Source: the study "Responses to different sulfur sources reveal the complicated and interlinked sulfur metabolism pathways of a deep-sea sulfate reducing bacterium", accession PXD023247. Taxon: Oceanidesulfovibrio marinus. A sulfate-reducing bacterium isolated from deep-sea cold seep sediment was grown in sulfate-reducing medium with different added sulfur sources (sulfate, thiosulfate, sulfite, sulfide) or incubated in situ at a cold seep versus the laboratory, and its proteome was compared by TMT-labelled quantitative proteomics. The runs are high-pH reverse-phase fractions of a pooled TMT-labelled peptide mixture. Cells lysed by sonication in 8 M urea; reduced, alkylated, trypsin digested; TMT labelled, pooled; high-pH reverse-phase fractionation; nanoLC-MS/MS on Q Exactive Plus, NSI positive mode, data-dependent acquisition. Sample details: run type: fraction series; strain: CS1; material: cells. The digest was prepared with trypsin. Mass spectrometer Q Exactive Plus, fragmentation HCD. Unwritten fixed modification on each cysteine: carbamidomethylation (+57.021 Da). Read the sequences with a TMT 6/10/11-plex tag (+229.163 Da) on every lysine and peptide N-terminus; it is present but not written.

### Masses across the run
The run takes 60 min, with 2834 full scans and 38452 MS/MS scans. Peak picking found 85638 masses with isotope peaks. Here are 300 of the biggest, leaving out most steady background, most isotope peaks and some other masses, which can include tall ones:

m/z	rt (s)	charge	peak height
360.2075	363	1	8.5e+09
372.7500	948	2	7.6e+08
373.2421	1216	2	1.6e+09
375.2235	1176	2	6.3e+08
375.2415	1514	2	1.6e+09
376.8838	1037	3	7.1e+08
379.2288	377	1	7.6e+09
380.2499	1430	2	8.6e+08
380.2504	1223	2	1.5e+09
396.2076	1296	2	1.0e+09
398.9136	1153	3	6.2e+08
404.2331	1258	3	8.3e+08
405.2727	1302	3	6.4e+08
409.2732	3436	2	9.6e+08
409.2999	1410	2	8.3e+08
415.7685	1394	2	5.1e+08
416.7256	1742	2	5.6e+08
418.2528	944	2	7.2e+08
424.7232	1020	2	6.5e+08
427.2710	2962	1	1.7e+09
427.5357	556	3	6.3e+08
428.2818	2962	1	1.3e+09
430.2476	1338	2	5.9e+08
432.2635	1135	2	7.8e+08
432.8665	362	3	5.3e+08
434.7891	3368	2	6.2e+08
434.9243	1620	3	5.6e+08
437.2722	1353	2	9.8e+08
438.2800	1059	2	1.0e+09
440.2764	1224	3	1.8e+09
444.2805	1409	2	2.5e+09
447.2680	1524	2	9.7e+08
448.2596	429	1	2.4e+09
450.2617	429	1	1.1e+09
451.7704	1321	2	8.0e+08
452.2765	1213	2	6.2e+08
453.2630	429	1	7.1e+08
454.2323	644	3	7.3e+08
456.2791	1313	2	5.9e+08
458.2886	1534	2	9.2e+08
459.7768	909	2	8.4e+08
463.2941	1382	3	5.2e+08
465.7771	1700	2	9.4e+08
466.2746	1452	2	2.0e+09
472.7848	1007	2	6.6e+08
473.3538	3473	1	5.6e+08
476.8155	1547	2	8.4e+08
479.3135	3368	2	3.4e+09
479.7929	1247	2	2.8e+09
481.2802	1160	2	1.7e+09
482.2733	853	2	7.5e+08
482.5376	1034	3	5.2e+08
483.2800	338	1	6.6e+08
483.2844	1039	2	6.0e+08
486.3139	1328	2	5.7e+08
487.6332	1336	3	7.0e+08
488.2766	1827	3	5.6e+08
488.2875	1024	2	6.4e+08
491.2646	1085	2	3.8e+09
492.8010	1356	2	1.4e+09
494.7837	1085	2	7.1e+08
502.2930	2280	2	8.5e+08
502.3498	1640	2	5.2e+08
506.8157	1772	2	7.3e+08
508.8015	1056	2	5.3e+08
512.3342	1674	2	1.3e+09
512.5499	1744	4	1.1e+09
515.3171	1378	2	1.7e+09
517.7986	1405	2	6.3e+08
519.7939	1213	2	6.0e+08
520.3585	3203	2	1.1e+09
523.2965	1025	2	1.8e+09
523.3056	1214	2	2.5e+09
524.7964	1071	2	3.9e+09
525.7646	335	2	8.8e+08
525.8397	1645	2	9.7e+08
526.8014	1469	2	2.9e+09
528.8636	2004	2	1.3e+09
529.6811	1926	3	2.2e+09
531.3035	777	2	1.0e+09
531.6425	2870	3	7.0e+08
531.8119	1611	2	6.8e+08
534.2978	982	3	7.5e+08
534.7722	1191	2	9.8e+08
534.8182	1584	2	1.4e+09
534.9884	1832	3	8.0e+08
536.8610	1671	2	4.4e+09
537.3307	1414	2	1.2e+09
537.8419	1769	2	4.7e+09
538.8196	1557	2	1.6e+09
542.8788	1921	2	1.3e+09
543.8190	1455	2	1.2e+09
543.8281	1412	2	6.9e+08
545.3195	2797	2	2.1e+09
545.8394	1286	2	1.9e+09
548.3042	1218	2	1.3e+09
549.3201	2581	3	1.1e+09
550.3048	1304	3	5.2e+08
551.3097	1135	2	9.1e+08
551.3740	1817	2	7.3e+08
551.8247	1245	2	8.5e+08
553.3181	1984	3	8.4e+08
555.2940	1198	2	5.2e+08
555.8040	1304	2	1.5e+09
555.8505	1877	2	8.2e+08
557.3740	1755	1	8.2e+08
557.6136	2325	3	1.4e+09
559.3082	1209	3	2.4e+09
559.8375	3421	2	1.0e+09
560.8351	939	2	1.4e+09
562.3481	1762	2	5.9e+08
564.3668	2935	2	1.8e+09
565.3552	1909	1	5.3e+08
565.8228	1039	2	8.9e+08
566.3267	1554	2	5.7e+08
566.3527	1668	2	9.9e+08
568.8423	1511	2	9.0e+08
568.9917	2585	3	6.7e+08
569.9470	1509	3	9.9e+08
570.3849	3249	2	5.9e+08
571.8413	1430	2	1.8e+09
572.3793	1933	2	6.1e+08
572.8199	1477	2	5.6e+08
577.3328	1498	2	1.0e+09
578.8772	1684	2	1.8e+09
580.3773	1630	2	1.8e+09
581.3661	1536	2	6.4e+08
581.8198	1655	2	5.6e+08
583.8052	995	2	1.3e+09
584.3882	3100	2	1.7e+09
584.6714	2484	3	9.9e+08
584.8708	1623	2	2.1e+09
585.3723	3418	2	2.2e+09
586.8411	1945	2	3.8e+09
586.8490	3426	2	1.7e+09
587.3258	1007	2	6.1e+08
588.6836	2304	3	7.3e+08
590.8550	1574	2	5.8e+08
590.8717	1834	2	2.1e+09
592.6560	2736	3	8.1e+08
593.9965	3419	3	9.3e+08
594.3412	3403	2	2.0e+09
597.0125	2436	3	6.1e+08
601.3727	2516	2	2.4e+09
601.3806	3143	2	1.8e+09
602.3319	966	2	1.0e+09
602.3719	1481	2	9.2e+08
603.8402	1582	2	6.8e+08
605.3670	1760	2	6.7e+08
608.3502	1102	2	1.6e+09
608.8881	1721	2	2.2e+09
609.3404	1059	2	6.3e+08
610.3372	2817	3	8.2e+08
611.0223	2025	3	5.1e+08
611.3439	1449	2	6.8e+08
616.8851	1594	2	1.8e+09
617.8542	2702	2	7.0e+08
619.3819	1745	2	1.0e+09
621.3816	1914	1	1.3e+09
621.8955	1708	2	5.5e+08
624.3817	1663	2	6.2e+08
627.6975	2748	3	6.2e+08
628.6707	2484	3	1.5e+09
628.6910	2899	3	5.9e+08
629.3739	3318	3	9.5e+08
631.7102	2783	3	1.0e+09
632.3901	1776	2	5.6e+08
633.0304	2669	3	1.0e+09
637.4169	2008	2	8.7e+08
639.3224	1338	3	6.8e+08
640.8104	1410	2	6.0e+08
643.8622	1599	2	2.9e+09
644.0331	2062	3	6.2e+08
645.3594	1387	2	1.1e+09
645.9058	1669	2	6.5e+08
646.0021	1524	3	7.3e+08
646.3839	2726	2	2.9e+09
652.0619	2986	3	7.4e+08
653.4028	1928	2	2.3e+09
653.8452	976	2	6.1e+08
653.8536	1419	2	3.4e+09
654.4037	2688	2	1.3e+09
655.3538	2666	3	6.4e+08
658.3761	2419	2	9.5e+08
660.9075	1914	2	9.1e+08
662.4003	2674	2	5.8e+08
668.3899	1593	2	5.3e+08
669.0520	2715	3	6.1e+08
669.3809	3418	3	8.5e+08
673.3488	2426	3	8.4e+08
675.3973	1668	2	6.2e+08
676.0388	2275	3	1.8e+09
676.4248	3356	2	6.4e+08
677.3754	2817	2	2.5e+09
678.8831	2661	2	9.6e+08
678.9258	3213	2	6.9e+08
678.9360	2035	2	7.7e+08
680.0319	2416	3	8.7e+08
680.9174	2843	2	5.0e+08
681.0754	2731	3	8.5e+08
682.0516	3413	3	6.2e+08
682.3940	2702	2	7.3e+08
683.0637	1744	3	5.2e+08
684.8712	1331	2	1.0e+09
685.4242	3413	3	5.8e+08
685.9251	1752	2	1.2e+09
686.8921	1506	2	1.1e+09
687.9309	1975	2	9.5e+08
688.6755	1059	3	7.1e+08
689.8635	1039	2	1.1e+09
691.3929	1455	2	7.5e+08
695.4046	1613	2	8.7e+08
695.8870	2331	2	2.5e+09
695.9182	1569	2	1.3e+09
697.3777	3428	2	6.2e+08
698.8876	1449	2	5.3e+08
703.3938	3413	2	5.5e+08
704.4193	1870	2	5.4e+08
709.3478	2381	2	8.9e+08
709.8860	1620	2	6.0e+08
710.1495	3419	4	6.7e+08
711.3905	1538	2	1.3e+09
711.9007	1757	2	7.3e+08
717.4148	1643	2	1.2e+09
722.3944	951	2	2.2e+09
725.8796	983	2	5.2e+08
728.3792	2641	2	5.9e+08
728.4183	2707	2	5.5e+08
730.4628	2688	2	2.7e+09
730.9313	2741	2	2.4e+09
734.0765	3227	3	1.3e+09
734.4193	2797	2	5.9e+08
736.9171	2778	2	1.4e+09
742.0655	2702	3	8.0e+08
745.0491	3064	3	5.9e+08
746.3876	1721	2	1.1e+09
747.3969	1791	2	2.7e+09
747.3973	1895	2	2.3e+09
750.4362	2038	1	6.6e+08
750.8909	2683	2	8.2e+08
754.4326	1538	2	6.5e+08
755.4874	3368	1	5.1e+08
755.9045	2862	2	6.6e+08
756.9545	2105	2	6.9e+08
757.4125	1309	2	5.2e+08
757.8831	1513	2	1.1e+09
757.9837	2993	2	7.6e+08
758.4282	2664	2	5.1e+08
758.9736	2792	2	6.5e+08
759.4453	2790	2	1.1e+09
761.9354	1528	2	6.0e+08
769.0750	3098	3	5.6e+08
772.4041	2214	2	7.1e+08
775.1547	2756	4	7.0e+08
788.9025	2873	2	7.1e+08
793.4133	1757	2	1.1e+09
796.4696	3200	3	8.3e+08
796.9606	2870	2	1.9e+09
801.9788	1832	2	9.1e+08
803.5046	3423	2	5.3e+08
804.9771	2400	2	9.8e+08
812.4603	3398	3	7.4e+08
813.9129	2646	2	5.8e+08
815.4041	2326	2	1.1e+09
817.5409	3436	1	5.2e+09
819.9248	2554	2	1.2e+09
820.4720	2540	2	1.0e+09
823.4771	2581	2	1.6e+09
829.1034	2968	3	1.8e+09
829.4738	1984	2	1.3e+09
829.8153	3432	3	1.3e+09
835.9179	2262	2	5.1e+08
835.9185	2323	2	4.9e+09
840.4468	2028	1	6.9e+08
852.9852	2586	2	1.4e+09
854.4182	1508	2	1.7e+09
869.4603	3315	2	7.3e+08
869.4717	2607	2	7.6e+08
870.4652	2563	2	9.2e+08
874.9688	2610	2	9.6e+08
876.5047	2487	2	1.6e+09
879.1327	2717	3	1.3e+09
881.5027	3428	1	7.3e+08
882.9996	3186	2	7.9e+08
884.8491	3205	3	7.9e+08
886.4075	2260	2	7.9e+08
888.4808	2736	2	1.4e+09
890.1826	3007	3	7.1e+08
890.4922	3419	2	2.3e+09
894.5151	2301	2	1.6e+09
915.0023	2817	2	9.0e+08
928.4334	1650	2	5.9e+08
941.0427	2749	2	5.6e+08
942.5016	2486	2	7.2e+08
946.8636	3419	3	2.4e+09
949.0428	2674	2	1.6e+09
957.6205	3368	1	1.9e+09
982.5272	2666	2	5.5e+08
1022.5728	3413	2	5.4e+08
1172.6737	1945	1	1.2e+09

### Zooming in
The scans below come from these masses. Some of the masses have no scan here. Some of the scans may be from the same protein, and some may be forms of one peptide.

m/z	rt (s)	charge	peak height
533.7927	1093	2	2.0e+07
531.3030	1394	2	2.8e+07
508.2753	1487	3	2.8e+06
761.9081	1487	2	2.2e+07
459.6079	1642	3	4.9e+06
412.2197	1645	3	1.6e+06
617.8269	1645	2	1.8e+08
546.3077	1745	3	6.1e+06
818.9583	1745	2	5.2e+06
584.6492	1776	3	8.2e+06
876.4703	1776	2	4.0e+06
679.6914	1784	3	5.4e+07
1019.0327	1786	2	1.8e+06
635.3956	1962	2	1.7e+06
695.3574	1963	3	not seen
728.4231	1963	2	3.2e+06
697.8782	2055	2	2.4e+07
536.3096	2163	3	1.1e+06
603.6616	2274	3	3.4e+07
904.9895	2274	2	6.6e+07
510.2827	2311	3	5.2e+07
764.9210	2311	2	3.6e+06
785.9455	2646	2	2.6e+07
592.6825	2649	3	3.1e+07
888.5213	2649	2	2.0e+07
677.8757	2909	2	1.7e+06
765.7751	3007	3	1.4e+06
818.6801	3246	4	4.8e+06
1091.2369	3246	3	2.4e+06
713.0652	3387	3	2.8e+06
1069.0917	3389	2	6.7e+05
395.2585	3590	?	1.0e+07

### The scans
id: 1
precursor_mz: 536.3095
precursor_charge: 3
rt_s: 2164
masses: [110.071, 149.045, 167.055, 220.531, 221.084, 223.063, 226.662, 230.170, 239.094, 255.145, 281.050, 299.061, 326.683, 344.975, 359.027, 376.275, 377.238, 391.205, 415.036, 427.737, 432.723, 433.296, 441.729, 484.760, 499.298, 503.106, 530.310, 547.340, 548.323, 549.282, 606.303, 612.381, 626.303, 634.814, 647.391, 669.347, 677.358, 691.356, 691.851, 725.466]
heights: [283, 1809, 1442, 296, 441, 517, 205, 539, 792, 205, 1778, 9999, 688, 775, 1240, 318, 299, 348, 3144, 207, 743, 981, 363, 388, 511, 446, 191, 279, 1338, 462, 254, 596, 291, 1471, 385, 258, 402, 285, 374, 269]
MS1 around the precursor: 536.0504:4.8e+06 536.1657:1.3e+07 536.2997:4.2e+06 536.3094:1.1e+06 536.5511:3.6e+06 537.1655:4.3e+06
Call: LHGDETLLNLPR, 90%
From: Flavodoxin family protein (DQK91_20205, A0A6P1ZBE6)
What each peak is: {"imm(H)": 110.071, "cleaved tag": 230.170, "y2-NH3": 255.145, "b4^2+": 326.683, "b5^2+": 391.205, "b6-H2O^2+": 432.723, "b6^2+": 441.729, "y4": 499.298, "y5": 612.381, "y6": 725.466}

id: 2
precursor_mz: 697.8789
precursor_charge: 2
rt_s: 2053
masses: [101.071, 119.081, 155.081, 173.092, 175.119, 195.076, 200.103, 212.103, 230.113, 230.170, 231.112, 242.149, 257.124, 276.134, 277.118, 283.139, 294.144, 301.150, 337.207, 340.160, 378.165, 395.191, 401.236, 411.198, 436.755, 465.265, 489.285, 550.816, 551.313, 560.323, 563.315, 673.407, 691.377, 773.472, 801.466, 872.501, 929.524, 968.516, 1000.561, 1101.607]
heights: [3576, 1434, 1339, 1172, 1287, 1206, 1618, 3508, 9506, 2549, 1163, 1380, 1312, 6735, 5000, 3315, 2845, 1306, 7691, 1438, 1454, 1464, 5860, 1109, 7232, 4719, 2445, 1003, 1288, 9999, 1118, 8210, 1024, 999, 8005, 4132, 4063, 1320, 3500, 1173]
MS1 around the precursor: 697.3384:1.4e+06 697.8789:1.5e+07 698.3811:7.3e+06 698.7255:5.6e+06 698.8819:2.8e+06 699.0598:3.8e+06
Call: STAALQAGATQF, 99%
From: Tetratricopeptide repeat protein (E8L03_19970, A0ABX6NLR1)
What each peak is: {"imm(Q)": 101.071, "internal TA-H2O": 155.081, "internal TA": 173.092, "internal QA": 200.103, "internal TQ-H2O": 212.103, "internal TQ": 230.113, "cleaved tag": 230.170, "internal LQ": 242.149, "internal QAG": 257.124, "y2-H2O": 276.134, "y2-NH3": 277.118, "internal ATQ-H2O": 283.139, "y2": 294.144, "internal ATQ": 301.150, "y3-NH3": 378.165, "y3": 395.191, "b3": 489.285, "b4": 560.323, "b5": 673.407, "a6": 773.472, "b6": 801.466, "b7": 872.501, "b8": 929.524, "b9": 1000.561, "b10": 1101.607}

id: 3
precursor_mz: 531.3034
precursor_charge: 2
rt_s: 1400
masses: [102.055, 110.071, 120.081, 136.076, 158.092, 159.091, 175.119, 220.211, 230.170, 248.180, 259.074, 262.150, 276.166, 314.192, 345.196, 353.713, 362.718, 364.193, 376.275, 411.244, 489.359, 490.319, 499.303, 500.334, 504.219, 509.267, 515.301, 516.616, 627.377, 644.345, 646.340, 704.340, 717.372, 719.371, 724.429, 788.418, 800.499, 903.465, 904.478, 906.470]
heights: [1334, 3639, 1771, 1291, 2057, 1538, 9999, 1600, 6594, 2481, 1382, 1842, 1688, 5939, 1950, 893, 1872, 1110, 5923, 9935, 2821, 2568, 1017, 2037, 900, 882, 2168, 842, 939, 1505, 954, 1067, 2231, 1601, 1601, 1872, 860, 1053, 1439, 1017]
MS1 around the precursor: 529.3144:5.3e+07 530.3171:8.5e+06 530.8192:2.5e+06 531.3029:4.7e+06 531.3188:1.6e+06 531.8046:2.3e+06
Call: DAVMAAVR, 85%
From: LacI family DNA-binding transcriptional regulator (E8L03_07535, A0ABX6NDW7)
What each peak is: {"y1-NH3": 158.092, "y1": 175.119, "cleaved tag": 230.170, "b1": 345.196, "b3": 515.301, "b4": 646.340, "b5": 717.372, "b6": 788.418}

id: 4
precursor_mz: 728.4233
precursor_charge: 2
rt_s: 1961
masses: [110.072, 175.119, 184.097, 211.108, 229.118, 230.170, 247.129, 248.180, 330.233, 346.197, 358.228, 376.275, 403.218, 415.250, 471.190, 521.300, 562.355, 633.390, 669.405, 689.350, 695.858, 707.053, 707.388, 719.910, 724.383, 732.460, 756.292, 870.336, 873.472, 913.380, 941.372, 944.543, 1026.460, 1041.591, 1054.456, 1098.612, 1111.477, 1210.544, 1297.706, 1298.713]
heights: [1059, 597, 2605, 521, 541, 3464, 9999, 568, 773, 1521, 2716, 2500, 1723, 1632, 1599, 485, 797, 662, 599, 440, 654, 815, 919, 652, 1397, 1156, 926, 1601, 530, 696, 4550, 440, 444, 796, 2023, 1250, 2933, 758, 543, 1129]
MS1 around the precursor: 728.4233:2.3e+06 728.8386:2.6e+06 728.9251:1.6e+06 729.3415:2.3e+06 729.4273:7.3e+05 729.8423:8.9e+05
Call: QGPPDVAWK, 99%
From: DUF1499 domain-containing protein (DQK91_00925, A0A6P1ZMF7)
What each peak is: {"cleaved tag": 230.170, "a1": 330.233, "b1": 358.228, "y1": 376.275, "b2": 415.250, "y7^2+": 521.300, "y2": 562.355, "y3": 633.390, "prec-NH3^2+": 719.910, "b5": 724.383, "y4": 732.460, "y6": 944.543, "y7": 1041.591, "y8": 1098.612}

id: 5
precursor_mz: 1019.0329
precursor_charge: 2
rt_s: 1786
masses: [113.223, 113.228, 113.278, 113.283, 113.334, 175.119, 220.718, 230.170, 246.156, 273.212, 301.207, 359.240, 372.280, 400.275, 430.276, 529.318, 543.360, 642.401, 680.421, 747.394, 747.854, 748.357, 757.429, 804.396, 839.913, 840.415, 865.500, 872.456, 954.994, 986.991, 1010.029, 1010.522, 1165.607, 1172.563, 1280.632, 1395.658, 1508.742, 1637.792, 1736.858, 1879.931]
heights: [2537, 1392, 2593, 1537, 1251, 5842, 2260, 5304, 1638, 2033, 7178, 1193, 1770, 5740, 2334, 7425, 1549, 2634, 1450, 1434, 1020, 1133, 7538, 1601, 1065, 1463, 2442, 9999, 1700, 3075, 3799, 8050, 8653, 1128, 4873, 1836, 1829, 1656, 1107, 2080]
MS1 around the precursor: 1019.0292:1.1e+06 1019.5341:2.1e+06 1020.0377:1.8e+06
Call: AVELDDGNENAHLALAR, 99%
From: Tetratricopeptide repeat protein (E8L03_14935, A0ABX6NHW4)
What each peak is: {"y1": 175.119, "cleaved tag": 230.170, "y2": 246.156, "a1": 273.212, "b1": 301.207, "y3": 359.240, "a2": 372.280, "b2": 400.275, "y4": 430.276, "b3": 529.318, "y5": 543.360, "b4": 642.401, "y6": 680.421, "b12^2+": 747.854, "b12^2+ 13C": 748.357, "b5": 757.429, "b13^2+": 804.396, "b14^2+": 839.913, "b14^2+ 13C": 840.415, "y8": 865.500, "b6": 872.456, "prec-H2O^2+": 1010.029, "prec-NH3^2+": 1010.522, "y11": 1165.607, "b9": 1172.563, "y12": 1280.632, "y13": 1395.658, "y14": 1508.742, "y15": 1637.792, "y16": 1736.858}

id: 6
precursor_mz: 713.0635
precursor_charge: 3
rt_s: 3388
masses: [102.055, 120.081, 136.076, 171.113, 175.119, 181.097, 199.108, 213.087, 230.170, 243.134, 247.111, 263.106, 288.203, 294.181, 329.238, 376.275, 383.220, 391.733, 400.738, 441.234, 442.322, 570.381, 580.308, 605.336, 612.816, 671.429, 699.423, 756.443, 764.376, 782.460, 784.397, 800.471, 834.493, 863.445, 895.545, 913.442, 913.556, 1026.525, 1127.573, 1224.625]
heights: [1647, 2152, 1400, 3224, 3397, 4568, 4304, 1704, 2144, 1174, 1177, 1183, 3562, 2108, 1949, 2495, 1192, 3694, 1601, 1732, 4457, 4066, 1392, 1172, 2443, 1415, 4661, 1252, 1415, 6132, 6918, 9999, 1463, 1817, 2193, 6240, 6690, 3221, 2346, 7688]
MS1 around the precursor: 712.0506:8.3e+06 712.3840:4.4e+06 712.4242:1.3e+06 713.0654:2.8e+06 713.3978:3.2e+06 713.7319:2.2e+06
Call: VLQETLPTIEGFYEIR, 99%
From: DUF1499 domain-containing protein (DQK91_00925, A0A6P1ZMF7)
What each peak is: {"imm(E)": 102.055, "imm(F)": 120.081, "imm(Y)": 136.076, "internal PT-CO": 171.113, "y1": 175.119, "internal PT-H2O": 181.097, "internal PT": 199.108, "cleaved tag": 230.170, "internal IE": 243.134, "y2": 288.203, "b1": 329.238, "internal ETLP": 441.234, "b2": 442.322, "b3": 570.381, "y4": 580.308, "y10^2+": 612.816, "a4": 671.429, "b4": 699.423, "b5-H2O": 782.460, "y6": 784.397, "b5": 800.471, "b6-H2O": 895.545, "y7": 913.442, "b6": 913.556, "y8": 1026.525, "y9": 1127.573, "y10": 1224.625}

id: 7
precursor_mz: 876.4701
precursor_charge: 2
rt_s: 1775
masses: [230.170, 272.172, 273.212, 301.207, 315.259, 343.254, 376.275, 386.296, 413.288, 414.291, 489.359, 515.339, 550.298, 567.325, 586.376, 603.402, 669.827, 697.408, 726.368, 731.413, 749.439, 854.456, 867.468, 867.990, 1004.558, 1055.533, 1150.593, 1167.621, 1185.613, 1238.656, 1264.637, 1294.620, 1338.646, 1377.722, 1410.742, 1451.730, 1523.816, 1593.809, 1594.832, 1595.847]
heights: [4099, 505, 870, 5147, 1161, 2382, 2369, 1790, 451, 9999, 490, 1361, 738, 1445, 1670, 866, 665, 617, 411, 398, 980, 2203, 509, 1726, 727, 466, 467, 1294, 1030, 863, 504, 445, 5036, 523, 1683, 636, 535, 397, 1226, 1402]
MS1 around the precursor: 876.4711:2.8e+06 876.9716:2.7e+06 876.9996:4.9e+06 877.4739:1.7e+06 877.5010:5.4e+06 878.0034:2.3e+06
Call: ALPGEVCAGTPPTPR, 80%
From: Tetratricopeptide repeat protein (E8L03_19970, A0ABX6NLR1), if the peptide is right
What each peak is: {"cleaved tag": 230.170, "y2": 272.172, "a1": 273.212, "b1": 301.207, "a2": 386.296, "b2": 414.291, "y5-NH3": 550.298, "y5": 567.325, "y13^2+": 669.827, "b5": 697.408, "y14^2+": 726.368, "prec-H2O^2+": 867.468, "y10": 1055.533, "b10": 1185.613, "y13": 1338.646, "y14": 1451.730}

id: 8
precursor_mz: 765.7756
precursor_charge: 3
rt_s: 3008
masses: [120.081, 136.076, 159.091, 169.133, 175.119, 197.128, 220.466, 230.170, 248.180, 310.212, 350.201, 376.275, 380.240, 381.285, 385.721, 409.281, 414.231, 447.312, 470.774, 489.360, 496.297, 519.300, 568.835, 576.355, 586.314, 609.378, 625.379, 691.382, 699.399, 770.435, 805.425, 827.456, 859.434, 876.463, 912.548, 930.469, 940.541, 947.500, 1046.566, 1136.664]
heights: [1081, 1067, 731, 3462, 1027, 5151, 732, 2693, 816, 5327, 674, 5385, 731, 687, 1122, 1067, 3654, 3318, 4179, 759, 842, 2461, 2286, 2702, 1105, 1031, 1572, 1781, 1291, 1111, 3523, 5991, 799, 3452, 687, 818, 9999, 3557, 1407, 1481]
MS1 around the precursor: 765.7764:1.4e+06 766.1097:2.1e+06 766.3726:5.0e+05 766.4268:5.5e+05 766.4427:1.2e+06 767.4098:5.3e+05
Call: NNGALAGLPVLVAANDEAK, 99%
From: Tetratricopeptide repeat protein (E8L03_19970, A0ABX6NLR1)
What each peak is: {"internal PV-CO": 169.133, "internal PV": 197.128, "cleaved tag": 230.170, "internal LPV": 310.212, "y1": 376.275, "internal PVLV": 409.281, "y2": 447.312, "y3": 576.355, "b4": 586.314, "y4": 691.382, "b5": 699.399, "b6": 770.435, "y5": 805.425, "b7": 827.456, "y6-NH3": 859.434, "y6": 876.463, "a8": 912.548, "y7-NH3": 930.469, "b8": 940.541, "y7": 947.500, "y8": 1046.566, "b10": 1136.664}

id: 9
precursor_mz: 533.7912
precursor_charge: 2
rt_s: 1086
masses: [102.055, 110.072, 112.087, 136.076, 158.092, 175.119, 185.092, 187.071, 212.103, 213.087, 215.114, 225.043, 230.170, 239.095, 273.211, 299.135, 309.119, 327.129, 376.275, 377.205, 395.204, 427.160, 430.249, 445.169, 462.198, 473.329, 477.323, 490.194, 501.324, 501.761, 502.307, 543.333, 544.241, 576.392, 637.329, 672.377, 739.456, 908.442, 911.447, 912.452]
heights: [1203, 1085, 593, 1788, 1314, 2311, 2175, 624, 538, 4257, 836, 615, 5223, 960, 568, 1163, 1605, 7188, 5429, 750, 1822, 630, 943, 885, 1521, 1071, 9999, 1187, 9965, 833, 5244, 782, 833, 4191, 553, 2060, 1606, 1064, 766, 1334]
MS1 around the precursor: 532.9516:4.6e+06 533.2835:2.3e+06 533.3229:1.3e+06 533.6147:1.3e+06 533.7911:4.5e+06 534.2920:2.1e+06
Call: AELEYGR, 90%
From: STAS domain-containing protein (DQK91_02210, A0A6P1ZQI3)
What each peak is: {"imm(E)": 102.055, "imm(R-NH3)": 112.087, "imm(Y)": 136.076, "y1-NH3": 158.092, "y1": 175.119, "y2-NH3": 215.114, "cleaved tag": 230.170, "a1": 273.211, "y3": 395.204, "b2": 430.249, "b3": 543.333, "y5": 637.329, "b4": 672.377}

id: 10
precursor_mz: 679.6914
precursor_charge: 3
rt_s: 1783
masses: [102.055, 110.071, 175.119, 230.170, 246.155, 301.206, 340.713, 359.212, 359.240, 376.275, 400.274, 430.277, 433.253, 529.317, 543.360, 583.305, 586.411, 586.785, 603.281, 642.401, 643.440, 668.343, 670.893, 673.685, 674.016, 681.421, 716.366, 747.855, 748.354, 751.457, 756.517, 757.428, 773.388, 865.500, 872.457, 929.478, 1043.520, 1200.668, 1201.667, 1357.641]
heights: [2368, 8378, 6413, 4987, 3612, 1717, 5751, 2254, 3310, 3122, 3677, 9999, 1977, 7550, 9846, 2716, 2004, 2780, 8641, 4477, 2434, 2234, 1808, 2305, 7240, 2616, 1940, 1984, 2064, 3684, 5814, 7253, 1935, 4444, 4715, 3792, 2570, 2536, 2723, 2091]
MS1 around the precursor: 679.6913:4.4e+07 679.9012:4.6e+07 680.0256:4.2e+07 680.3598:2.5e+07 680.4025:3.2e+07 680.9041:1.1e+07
Same neutral mass as scan 5, at another charge and at about the same time. The peaks in common include that scan's b6, b12^2+, y1, y2, y3, y4, y5 and y8.
Call: AVELDDGNENAHLALAR, 99%
From: Tetratricopeptide repeat protein (E8L03_14935, A0ABX6NHW4)
What each peak is: {"imm(E)": 102.055, "imm(H)": 110.071, "y1": 175.119, "cleaved tag": 230.170, "y2": 246.155, "b1": 301.206, "y6^2+": 340.713, "y3": 359.240, "b2": 400.274, "y4": 430.277, "y8^2+": 433.253, "b3": 529.317, "y5": 543.360, "y11^2+": 583.305, "b4": 642.401, "prec-H2O^3+": 673.685, "prec-NH3^3+": 674.016, "b12^2+": 747.855, "b12^2+ 13C": 748.354, "y7": 751.457, "b5": 757.428, "y8": 865.500, "b6": 872.457, "b7": 929.478, "b8": 1043.520, "b11": 1357.641}
Likely also present: EEDLGPIK/2 at m/z 679.90, with y1 376.275, y3 586.411, b3 603.281, b4 716.366, y5 756.517, b5 773.388

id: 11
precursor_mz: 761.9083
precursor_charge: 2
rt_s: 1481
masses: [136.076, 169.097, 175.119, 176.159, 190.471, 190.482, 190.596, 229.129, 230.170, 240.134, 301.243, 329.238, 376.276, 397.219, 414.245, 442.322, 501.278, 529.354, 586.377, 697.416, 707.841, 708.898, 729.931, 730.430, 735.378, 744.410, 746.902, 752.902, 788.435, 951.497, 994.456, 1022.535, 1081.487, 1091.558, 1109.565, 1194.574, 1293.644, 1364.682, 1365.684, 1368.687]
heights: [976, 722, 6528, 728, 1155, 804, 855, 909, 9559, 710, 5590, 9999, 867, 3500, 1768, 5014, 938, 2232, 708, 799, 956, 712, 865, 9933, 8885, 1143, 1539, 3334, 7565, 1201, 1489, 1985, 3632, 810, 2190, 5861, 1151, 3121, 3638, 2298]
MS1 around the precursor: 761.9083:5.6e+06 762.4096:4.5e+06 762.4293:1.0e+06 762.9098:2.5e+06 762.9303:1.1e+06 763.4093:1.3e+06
Call: VLSGSDYASPAAR, 99%
From: LacI family DNA-binding transcriptional regulator (E8L03_07535, A0ABX6NDW7)
What each peak is: {"imm(Y)": 136.076, "internal PA": 169.097, "y1": 175.119, "y2-NH3": 229.129, "cleaved tag": 230.170, "internal PAA": 240.134, "a1": 301.243, "b1": 329.238, "y4-NH3": 397.219, "y4": 414.245, "b2": 442.322, "y5": 501.278, "b3": 529.354, "b4": 586.377, "y7": 735.378, "prec-H2O^2+": 752.902, "b6": 788.435, "b7": 951.497, "y10": 994.456, "b8": 1022.535, "y11": 1081.487, "b9-H2O": 1091.558, "b9": 1109.565, "y12": 1194.574}

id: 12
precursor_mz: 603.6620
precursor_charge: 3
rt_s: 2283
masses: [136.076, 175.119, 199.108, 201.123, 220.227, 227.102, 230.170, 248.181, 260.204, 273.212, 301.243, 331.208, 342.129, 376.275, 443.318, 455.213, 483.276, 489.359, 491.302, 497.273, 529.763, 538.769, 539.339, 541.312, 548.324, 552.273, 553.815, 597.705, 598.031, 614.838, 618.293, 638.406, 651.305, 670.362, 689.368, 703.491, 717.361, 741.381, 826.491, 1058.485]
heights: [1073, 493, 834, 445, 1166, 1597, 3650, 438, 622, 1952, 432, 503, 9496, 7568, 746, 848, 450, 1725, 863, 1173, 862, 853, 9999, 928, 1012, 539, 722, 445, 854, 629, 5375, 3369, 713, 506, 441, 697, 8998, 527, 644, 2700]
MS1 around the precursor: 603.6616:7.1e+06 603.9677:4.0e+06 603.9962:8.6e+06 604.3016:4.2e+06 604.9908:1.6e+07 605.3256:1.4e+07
Call: DASDVPEDLVYK, 99%
From: Glutamate decarboxylase (E8L03_10135, A0ABX6NG61)
What each peak is: {"imm(Y)": 136.076, "internal PE-CO": 199.108, "internal PE": 227.102, "cleaved tag": 230.170, "internal PED": 342.129, "y1": 376.275, "internal PEDL": 455.213, "y2": 539.339, "b4": 618.293, "y3": 638.406, "a5": 689.368, "b5": 717.361, "b8": 1058.485}

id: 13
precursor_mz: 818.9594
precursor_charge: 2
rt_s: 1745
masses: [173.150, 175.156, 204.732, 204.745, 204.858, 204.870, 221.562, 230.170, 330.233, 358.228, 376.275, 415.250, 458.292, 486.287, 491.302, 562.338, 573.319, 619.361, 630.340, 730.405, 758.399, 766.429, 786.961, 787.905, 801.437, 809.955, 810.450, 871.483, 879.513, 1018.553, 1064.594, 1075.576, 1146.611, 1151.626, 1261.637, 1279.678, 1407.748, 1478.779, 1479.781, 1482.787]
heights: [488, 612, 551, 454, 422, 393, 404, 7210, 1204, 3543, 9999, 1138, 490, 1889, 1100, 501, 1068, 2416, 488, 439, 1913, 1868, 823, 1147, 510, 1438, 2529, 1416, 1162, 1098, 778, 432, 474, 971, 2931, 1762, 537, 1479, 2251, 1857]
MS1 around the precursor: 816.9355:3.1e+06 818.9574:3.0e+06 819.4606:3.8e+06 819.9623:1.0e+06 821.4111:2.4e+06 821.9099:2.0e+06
Call: QGASGQLFGADK, 99%
From: Tetratricopeptide repeat protein (E8L03_14935, A0ABX6NHW4)
What each peak is: {"cleaved tag": 230.170, "a1": 330.233, "b1": 358.228, "y1": 376.275, "b2": 415.250, "a3": 458.292, "b3": 486.287, "y2": 491.302, "y3": 562.338, "b4": 573.319, "y4": 619.361, "b5": 630.340, "a6": 730.405, "b6": 758.399, "y5": 766.429, "prec-H2O^2+": 809.955, "prec-NH3^2+": 810.450, "b7": 871.483, "y6": 879.513, "b8": 1018.553, "y8": 1064.594, "b9": 1075.576, "b10": 1146.611, "y9": 1151.626, "b11": 1261.637, "y11": 1279.678}

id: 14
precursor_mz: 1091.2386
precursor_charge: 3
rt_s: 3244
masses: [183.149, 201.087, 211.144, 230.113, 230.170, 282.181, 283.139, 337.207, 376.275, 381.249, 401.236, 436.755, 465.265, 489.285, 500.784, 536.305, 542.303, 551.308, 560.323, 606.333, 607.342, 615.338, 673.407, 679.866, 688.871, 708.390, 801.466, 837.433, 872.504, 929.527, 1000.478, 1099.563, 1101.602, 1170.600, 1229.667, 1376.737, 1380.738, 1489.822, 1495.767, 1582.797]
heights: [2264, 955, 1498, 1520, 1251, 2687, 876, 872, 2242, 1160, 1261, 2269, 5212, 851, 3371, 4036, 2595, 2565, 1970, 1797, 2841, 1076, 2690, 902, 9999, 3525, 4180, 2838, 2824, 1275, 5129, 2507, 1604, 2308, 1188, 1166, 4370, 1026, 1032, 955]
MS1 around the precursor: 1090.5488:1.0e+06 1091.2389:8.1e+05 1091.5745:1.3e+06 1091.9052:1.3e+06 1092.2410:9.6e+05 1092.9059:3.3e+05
Relative to scan 2, this peptide measures about 1876.95 Da heavier. Shared peaks include that scan's b3, b4, b5, b6, b7, b8 and b10.
Call: STAALQAGATQFIAESDPIAVYETACK, 99%
From: Tetratricopeptide repeat protein (E8L03_19970, A0ABX6NLR1)
What each peak is: {"internal PI-CO": 183.149, "internal AE": 201.087, "internal PI": 211.144, "internal TQ": 230.113, "cleaved tag": 230.170, "internal PIA": 282.181, "y1": 376.275, "internal PIAV": 381.249, "b3": 489.285, "y2": 536.305, "b4": 560.323, "y3": 607.342, "b5": 673.407, "y4": 708.390, "b6": 801.466, "y5": 837.433, "b7": 872.504, "b8": 929.527, "y7": 1099.563, "b10": 1101.602, "y8": 1170.600, "b11": 1229.667, "b12": 1376.737, "y10": 1380.738, "b13": 1489.822, "y11": 1495.767, "y12": 1582.797}

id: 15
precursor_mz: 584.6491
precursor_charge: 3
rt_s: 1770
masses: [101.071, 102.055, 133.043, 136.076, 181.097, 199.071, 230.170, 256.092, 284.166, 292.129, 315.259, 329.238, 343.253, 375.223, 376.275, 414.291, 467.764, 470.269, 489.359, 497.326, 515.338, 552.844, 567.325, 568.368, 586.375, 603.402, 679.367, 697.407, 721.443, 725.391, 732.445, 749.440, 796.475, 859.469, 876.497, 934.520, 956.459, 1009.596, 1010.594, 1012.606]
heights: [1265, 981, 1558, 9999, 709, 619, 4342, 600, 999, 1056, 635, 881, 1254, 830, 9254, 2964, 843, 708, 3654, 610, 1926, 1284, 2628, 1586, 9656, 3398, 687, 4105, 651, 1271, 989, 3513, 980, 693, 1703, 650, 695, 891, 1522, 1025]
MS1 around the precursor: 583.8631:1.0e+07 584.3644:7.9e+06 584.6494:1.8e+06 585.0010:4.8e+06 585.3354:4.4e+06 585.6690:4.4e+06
Call: ALPGEVCAGTPPTPR, 98%
From: Tetratricopeptide repeat protein (E8L03_19970, A0ABX6NLR1)
What each peak is: {"imm(E)": 102.055, "imm(C(cam))": 133.043, "cleaved tag": 230.170, "y5^2+": 284.166, "b2": 414.291, "y4": 470.269, "y5": 567.325, "b4": 568.368, "b5": 697.407, "y7": 725.391, "b6": 796.475, "y9": 956.459}

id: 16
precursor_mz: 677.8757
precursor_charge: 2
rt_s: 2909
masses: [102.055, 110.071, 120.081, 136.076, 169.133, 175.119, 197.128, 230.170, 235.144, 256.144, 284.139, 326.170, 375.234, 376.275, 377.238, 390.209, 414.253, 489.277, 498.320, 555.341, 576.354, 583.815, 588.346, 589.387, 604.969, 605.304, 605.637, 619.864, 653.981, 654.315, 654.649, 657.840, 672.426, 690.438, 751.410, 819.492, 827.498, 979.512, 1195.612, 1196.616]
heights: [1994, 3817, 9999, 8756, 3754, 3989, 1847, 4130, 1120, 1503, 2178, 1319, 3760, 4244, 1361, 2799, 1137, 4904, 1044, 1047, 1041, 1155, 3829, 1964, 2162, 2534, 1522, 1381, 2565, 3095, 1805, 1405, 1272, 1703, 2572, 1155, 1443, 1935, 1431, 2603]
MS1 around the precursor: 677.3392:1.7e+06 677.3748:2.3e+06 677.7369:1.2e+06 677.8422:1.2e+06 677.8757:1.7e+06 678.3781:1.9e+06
Call: unidentified
A peptide near this m/z would explain some peaks: LVFTHPFEAGHTMDM[Oxidation]APVEEFYVVSQR/5 at m/z 677.34, with y1 175.119, y3 390.209, y4 489.277, y5 588.346, b3 589.387, b4 690.438, y6 751.410, b5 827.498

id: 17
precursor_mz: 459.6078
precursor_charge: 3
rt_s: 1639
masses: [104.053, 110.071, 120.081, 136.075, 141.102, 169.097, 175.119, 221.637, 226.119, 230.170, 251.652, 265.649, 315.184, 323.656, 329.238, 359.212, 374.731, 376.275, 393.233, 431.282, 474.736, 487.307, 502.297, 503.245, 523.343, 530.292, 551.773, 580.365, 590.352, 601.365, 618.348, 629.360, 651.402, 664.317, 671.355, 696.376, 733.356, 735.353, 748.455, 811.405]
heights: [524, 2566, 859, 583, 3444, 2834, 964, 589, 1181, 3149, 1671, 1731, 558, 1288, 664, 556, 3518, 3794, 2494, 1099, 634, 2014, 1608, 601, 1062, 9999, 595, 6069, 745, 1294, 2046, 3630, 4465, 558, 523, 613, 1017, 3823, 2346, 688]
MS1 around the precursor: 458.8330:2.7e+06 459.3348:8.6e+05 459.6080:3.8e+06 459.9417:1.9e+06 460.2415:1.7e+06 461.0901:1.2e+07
Call: YHVPAGFK, 99%
From: Flavodoxin family protein (DQK91_20205, A0A6P1ZBE6)
What each peak is: {"imm(H)": 110.071, "imm(F)": 120.081, "imm(Y)": 136.075, "internal PA-CO": 141.102, "internal PA": 169.097, "internal PAG": 226.119, "cleaved tag": 230.170, "b2^2+": 265.649, "b3^2+": 315.184, "y5^2+": 374.731, "y1": 376.275, "b1": 393.233, "a2": 502.297, "y2": 523.343, "b2": 530.292, "y3": 580.365, "a3": 601.365, "b3": 629.360, "y4": 651.402, "y5": 748.455}

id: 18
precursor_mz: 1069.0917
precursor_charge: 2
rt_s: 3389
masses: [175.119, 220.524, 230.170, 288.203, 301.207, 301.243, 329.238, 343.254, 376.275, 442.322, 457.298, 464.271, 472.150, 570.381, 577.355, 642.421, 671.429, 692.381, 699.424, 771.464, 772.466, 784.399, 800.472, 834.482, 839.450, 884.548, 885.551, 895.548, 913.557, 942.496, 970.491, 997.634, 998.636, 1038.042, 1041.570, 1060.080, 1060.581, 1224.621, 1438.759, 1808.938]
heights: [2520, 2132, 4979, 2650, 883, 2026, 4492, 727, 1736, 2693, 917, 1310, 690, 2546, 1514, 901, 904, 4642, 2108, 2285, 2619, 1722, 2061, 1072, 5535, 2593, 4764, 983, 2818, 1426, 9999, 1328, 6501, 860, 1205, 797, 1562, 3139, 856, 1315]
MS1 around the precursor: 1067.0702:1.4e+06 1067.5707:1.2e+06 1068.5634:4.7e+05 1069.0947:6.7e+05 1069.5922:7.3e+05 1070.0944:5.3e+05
The same neutral mass as scan 6, at another charge and at about the same time. Recurring here: that scan's b3, b4, b5, b6, y1, y2, y6 and y10.
Call: VLQETLPTIEGFYEIR, 99%
From: DUF1499 domain-containing protein (DQK91_00925, A0A6P1ZMF7)
What each peak is: {"y1": 175.119, "cleaved tag": 230.170, "y2": 288.203, "a1": 301.243, "b1": 329.238, "b2": 442.322, "b3": 570.381, "a4": 671.429, "b4": 699.424, "y6": 784.399, "b5": 800.472, "b6-H2O": 895.548, "b6": 913.557, "prec-H2O^2+": 1060.080, "prec-NH3^2+": 1060.581, "y10": 1224.621, "y12": 1438.759, "y15": 1808.938}

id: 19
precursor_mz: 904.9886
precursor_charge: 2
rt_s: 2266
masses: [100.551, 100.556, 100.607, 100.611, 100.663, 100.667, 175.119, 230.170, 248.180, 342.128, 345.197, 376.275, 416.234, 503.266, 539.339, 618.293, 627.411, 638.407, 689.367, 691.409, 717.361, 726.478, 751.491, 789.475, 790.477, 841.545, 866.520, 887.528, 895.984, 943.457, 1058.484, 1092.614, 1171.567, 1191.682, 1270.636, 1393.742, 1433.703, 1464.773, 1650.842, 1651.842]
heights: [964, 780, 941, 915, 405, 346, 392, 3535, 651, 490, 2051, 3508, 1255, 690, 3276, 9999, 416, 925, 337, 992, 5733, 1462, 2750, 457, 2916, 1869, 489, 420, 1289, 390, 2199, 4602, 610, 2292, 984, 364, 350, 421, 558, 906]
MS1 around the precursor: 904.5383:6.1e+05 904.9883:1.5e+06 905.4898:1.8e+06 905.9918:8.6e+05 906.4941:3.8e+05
The same neutral mass as scan 12, at another charge and at about the same time. Recurring here: that scan's b4, b5, b8, y1, y2 and y3.
Call: DASDVPEDLVYK, 99%
From: Glutamate decarboxylase (E8L03_10135, A0ABX6NG61)
What each peak is: {"cleaved tag": 230.170, "internal PED": 342.128, "b1": 345.197, "y1": 376.275, "b2": 416.234, "b3": 503.266, "y2": 539.339, "b4": 618.293, "y3": 638.407, "a5": 689.367, "b5": 717.361, "y4": 751.491, "y5": 866.520, "prec-H2O^2+": 895.984, "b7": 943.457, "b8": 1058.484, "y7": 1092.614, "b9": 1171.567, "y8": 1191.682, "b10": 1270.636, "y10": 1393.742, "b11": 1433.703, "y11": 1464.773}

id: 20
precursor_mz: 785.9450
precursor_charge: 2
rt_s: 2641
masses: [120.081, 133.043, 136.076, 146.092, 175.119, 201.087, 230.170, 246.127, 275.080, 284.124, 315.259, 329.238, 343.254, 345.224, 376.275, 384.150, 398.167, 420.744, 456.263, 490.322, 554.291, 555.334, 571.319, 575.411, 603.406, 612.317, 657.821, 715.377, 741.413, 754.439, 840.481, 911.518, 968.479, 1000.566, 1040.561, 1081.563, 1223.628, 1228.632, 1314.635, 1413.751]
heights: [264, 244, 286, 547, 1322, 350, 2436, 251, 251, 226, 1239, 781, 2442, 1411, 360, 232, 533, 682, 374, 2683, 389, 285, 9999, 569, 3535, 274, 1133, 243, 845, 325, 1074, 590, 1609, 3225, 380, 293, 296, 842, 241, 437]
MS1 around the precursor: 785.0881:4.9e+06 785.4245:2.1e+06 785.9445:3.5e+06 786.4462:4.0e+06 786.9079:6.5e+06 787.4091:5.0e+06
Call: IFLPQGDPEGLR, 99%
From: GIY-YIG nuclease family protein (E8L03_04880, A0ABX6NEX2)
What each peak is: {"imm(F)": 120.081, "y1": 175.119, "cleaved tag": 230.170, "internal PEG": 284.124, "a1": 315.259, "b1": 343.254, "y3": 345.224, "internal PQGD": 398.167, "b2": 490.322, "y5-NH3": 554.291, "y5": 571.319, "a3": 575.411, "b3": 603.406, "y9": 968.479, "b7": 1000.566, "y10": 1081.563, "y11": 1228.632}

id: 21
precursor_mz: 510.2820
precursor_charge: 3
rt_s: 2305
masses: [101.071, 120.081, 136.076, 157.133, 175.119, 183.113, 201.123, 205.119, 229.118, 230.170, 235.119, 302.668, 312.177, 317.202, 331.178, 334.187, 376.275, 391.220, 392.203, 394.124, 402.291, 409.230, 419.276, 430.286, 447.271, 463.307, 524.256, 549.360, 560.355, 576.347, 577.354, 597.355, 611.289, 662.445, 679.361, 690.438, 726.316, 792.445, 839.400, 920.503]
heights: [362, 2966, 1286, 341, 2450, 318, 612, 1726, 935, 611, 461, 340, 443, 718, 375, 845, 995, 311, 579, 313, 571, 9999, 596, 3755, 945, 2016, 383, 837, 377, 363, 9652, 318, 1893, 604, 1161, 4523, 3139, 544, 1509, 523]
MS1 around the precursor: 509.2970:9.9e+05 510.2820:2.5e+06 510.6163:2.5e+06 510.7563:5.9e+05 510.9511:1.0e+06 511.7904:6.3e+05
Call: SIFILDSDPHR, 99%
From: Tetratricopeptide repeat protein (E8L03_19970, A0ABX6NLR1)
What each peak is: {"imm(F)": 120.081, "y1": 175.119, "internal LD-CO": 201.123, "y3^2+": 205.119, "internal LD": 229.118, "cleaved tag": 230.170, "internal PH": 235.119, "y2": 312.177, "b1": 317.202, "y3-H2O": 391.220, "y3-NH3": 392.203, "a2": 402.291, "y3": 409.230, "b2": 430.286, "y4": 524.256, "a3": 549.360, "b3": 577.354, "y5": 611.289, "a4": 662.445, "b4": 690.438, "y6": 726.316, "y7": 839.400}

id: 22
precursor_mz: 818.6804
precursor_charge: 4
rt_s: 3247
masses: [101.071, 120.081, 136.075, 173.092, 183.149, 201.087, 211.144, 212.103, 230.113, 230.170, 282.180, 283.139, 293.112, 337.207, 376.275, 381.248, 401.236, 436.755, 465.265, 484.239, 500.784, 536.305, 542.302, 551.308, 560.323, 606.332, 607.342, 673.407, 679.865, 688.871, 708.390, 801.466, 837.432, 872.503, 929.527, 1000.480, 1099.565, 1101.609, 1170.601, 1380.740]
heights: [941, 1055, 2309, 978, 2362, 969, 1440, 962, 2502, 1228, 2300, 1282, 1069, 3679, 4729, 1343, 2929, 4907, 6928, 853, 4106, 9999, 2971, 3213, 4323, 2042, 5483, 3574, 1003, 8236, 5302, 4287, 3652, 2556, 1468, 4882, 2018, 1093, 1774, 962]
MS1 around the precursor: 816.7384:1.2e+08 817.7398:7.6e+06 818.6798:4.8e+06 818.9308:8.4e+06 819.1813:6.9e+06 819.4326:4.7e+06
The same neutral mass as scan 14, in a different charge state and at about the same time. Recurring here: scan 14's y1, y2, y3, y4, y5, y7, y8 and y10.
Call: STAALQAGATQFIAESDPIAVYETACK, 99%
From: Tetratricopeptide repeat protein (E8L03_19970, A0ABX6NLR1)
What each peak is: {"imm(Q)": 101.071, "imm(F)": 120.081, "imm(Y)": 136.075, "internal TA": 173.092, "internal PI-CO": 183.149, "internal AE": 201.087, "internal PI": 211.144, "internal TQ-H2O": 212.103, "internal TQ": 230.113, "cleaved tag": 230.170, "internal PIA": 282.180, "internal YE": 293.112, "y1": 376.275, "internal PIAV": 381.248, "y2": 536.305, "b4": 560.323, "y3": 607.342, "b5": 673.407, "y4": 708.390, "b6": 801.466, "y5": 837.432, "b7": 872.503, "b8": 929.527, "y7": 1099.565, "b10": 1101.609, "y8": 1170.601, "y10": 1380.740}

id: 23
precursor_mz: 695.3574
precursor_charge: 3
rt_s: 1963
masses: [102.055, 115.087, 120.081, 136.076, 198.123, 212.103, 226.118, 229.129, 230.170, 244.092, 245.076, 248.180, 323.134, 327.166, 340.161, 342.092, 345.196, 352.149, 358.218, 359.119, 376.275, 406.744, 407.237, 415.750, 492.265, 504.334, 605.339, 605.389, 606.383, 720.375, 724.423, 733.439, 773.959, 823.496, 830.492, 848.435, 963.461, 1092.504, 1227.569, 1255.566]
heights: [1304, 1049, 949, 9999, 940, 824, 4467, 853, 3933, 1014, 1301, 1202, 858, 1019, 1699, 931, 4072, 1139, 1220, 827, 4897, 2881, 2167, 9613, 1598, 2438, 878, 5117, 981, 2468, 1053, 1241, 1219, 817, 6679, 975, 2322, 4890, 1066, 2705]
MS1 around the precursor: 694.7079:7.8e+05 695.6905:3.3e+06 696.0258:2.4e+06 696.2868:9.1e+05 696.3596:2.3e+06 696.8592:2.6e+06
Call: NFIDQDEYPQTQK, 90%
From: Glutamate decarboxylase (E8L03_10135, A0ABX6NG61)
What each peak is: {"imm(E)": 102.055, "imm(F)": 120.081, "imm(Y)": 136.076, "internal PQ-CO": 198.123, "internal PQ": 226.118, "cleaved tag": 230.170, "internal DQ": 244.092, "internal DE": 245.076, "internal PQT": 327.166, "y4-H2O^2+": 358.218, "internal DQD": 359.119, "y1": 376.275, "y5-H2O^2+": 406.744, "y5-NH3^2+": 407.237, "y5^2+": 415.750, "y2": 504.334, "y4": 733.439, "y5": 830.492}

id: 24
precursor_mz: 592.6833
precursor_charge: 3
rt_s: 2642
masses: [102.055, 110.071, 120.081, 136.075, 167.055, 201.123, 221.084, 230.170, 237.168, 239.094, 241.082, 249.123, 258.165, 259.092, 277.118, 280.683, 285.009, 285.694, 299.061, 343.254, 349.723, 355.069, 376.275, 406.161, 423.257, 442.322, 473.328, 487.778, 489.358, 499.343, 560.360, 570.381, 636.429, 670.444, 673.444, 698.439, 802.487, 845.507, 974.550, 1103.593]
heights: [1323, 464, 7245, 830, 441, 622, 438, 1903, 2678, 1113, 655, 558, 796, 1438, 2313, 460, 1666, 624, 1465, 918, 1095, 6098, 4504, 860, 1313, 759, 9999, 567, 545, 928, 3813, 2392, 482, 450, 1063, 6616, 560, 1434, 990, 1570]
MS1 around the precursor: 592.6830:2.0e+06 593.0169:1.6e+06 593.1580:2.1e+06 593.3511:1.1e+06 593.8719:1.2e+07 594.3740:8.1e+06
Call: IVGAQFEELSPK, 99%
From: Tetratricopeptide repeat protein (E8L03_19970, A0ABX6NLR1)
What each peak is: {"imm(E)": 102.055, "imm(F)": 120.081, "internal LS": 201.123, "cleaved tag": 230.170, "y2^2+": 237.168, "internal EE-H2O": 241.082, "internal FE-CO": 249.123, "internal EE": 259.092, "internal FE": 277.118, "y3^2+": 280.683, "b1": 343.254, "y1": 376.275, "internal FEE": 406.161, "b2": 442.322, "y2": 473.328, "b3": 499.343, "y3": 560.360, "b4": 570.381, "a5": 670.444, "y4": 673.444, "b5": 698.439, "y5": 802.487, "b6": 845.507, "b7": 974.550, "b8": 1103.593}

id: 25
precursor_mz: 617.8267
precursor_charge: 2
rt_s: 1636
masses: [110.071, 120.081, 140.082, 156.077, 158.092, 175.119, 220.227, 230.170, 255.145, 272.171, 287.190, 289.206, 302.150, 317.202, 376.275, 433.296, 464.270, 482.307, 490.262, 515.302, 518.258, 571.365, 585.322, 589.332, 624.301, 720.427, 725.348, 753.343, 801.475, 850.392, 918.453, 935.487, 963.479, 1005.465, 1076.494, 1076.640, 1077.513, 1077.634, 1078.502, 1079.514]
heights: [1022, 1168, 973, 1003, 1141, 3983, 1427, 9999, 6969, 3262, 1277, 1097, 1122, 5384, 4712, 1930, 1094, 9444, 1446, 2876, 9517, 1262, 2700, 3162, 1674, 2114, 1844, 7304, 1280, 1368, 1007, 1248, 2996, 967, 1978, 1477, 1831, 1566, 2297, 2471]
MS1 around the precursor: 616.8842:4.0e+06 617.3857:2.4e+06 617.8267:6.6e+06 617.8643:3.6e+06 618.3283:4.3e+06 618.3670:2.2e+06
Call: SFCEPIPR, 99%
From: Glutamate decarboxylase (E8L03_10135, A0ABX6NG61)
What each peak is: {"imm(F)": 120.081, "y1-NH3": 158.092, "y1": 175.119, "cleaved tag": 230.170, "y2-NH3": 255.145, "y2": 272.171, "a1": 289.206, "b1": 317.202, "b2": 464.270, "y4": 482.307, "b3": 624.301, "a4": 725.348, "b4": 753.343, "b5": 850.392, "y7": 918.453, "a6": 935.487, "b6": 963.479}

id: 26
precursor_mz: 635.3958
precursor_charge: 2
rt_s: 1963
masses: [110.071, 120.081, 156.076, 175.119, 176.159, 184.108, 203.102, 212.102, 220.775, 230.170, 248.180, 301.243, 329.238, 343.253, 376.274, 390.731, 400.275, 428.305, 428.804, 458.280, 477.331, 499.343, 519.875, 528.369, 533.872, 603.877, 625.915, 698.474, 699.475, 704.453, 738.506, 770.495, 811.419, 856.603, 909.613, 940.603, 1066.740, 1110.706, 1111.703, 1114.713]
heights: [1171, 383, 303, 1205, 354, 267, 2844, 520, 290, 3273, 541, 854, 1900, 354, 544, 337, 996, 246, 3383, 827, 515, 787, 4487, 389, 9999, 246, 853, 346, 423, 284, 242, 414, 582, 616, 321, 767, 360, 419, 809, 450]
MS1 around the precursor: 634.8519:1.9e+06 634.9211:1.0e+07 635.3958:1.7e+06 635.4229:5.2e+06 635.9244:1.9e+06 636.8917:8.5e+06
Call: TLYSISK, 20%; LDRLGLTPR, 5%
From: LacI family DNA-binding transcriptional regulator (E8L03_07535, A0ABX6NDW7), if the peptide is right
What each peak is, assuming the first: {"cleaved tag": 230.170, "y1": 376.274}

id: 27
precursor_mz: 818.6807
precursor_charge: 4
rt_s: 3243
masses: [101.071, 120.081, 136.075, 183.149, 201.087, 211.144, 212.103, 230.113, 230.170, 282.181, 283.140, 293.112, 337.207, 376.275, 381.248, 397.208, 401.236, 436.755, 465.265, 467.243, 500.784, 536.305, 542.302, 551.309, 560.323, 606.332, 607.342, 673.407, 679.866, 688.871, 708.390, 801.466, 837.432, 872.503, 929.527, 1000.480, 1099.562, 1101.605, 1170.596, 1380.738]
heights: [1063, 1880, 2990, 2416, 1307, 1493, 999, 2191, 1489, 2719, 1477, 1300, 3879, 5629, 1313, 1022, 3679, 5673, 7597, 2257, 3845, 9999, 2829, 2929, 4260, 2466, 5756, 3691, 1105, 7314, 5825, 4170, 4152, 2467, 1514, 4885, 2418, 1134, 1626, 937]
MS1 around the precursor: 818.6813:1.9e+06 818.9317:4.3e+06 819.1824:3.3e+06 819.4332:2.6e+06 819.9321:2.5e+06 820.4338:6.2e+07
Same neutral mass as scan 14, at another charge and at about the same time. Shared peaks include scan 14's y1, y2, y3, y4, y5, y7, y8 and y10.
Call: STAALQAGATQFIAESDPIAVYETACK, 99%
From: Tetratricopeptide repeat protein (E8L03_19970, A0ABX6NLR1)
What each peak is: {"imm(Q)": 101.071, "imm(F)": 120.081, "imm(Y)": 136.075, "internal PI-CO": 183.149, "internal AE": 201.087, "internal PI": 211.144, "internal TQ-H2O": 212.103, "internal TQ": 230.113, "cleaved tag": 230.170, "internal PIA": 282.181, "internal YE": 293.112, "y1": 376.275, "internal PIAV": 381.248, "internal DPIA": 397.208, "y2": 536.305, "b4": 560.323, "y3": 607.342, "b5": 673.407, "y4": 708.390, "b6": 801.466, "y5": 837.432, "b7": 872.503, "b8": 929.527, "y7": 1099.562, "b10": 1101.605, "y8": 1170.596, "y10": 1380.738}

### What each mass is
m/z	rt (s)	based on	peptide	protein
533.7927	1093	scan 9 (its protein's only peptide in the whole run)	AELEYGR	STAS domain-containing protein (A0A6P1ZQI3) (rests on one peptide)
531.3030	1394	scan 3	DAVMAAVR	LacI family DNA-binding transcriptional regulator (A0ABX6NDW7)
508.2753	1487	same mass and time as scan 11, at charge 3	VLSGSDYASPAAR	LacI family DNA-binding transcriptional regulator (A0ABX6NDW7)
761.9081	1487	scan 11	VLSGSDYASPAAR	LacI family DNA-binding transcriptional regulator (A0ABX6NDW7)
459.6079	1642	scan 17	YHVPAGFK	Flavodoxin family protein (A0A6P1ZBE6)
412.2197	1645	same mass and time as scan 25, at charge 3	SFCEPIPR	Glutamate decarboxylase (A0ABX6NG61)
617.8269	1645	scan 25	SFCEPIPR	Glutamate decarboxylase (A0ABX6NG61)
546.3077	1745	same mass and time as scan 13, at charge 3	QGASGQLFGADK	Tetratricopeptide repeat protein (A0ABX6NHW4)
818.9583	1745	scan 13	QGASGQLFGADK	Tetratricopeptide repeat protein (A0ABX6NHW4)
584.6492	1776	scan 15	ALPGEVCAGTPPTPR	Tetratricopeptide repeat protein (A0ABX6NLR1)
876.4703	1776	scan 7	ALPGEVCAGTPPTPR (uncertain)	Tetratricopeptide repeat protein (A0ABX6NLR1), if the peptide is right
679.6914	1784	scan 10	AVELDDGNENAHLALAR	Tetratricopeptide repeat protein (A0ABX6NHW4)
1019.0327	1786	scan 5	AVELDDGNENAHLALAR	Tetratricopeptide repeat protein (A0ABX6NHW4)
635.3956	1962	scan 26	TLYSISK (only a guess)	LacI family DNA-binding transcriptional regulator (A0ABX6NDW7), if the peptide is right
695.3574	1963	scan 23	NFIDQDEYPQTQK	Glutamate decarboxylase (A0ABX6NG61)
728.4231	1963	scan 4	QGPPDVAWK	DUF1499 domain-containing protein (A0A6P1ZMF7)
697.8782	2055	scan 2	STAALQAGATQF	Tetratricopeptide repeat protein (A0ABX6NLR1)
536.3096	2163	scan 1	LHGDETLLNLPR	Flavodoxin family protein (A0A6P1ZBE6)
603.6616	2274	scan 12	DASDVPEDLVYK	Glutamate decarboxylase (A0ABX6NG61)
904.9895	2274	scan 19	DASDVPEDLVYK	Glutamate decarboxylase (A0ABX6NG61)
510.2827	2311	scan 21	SIFILDSDPHR	Tetratricopeptide repeat protein (A0ABX6NLR1)
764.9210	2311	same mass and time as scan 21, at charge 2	SIFILDSDPHR	Tetratricopeptide repeat protein (A0ABX6NLR1)
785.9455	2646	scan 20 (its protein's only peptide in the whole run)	IFLPQGDPEGLR	GIY-YIG nuclease family protein (A0ABX6NEX2) (rests on one peptide)
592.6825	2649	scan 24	IVGAQFEELSPK	Tetratricopeptide repeat protein (A0ABX6NLR1)
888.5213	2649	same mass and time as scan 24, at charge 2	IVGAQFEELSPK	Tetratricopeptide repeat protein (A0ABX6NLR1)
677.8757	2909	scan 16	no label	-
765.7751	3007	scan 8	NNGALAGLPVLVAANDEAK	Tetratricopeptide repeat protein (A0ABX6NLR1)
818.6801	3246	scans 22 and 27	STAALQAGATQFIAESDPIAVYETACK	Tetratricopeptide repeat protein (A0ABX6NLR1)
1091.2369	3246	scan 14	STAALQAGATQFIAESDPIAVYETACK	Tetratricopeptide repeat protein (A0ABX6NLR1)
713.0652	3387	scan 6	VLQETLPTIEGFYEIR	DUF1499 domain-containing protein (A0A6P1ZMF7)
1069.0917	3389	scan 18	VLQETLPTIEGFYEIR	DUF1499 domain-containing protein (A0A6P1ZMF7)
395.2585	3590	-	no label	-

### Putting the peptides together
- Scans 1 and 17: 2 peptides of Flavodoxin family protein (DQK91_20205, A0A6P1ZBE6). These scans cover residues 90-97 and 111-122 of its 199 residues.
- Scans 2, 8, 14, 15, 21, 22, 24 and 27: 6 peptides of Tetratricopeptide repeat protein (E8L03_19970, A0ABX6NLR1). These scans cover residues 8-18, 74-134 and 407-418 of its 429 residues. Scan 7 may belong here too.
- Scans 3 and 11: 2 peptides of LacI family DNA-binding transcriptional regulator (E8L03_07535, A0ABX6NDW7). These scans cover residues 36-56 of its 346 residues. Scan 26 may belong here too.
- Scans 4, 6 and 18: 2 peptides of DUF1499 domain-containing protein (DQK91_00925, A0A6P1ZMF7). These scans cover residues 57-81 of its 149 residues.
- Scans 5, 10 and 13: 2 peptides of Tetratricopeptide repeat protein (E8L03_14935, A0ABX6NHW4). These scans cover residues 33-44 and 172-188 of its 259 residues.
- Scans 12, 19, 23 and 25: 3 peptides of Glutamate decarboxylase (E8L03_10135, A0ABX6NG61). These scans cover residues 72-79, 133-145 and 340-351 of its 511 residues.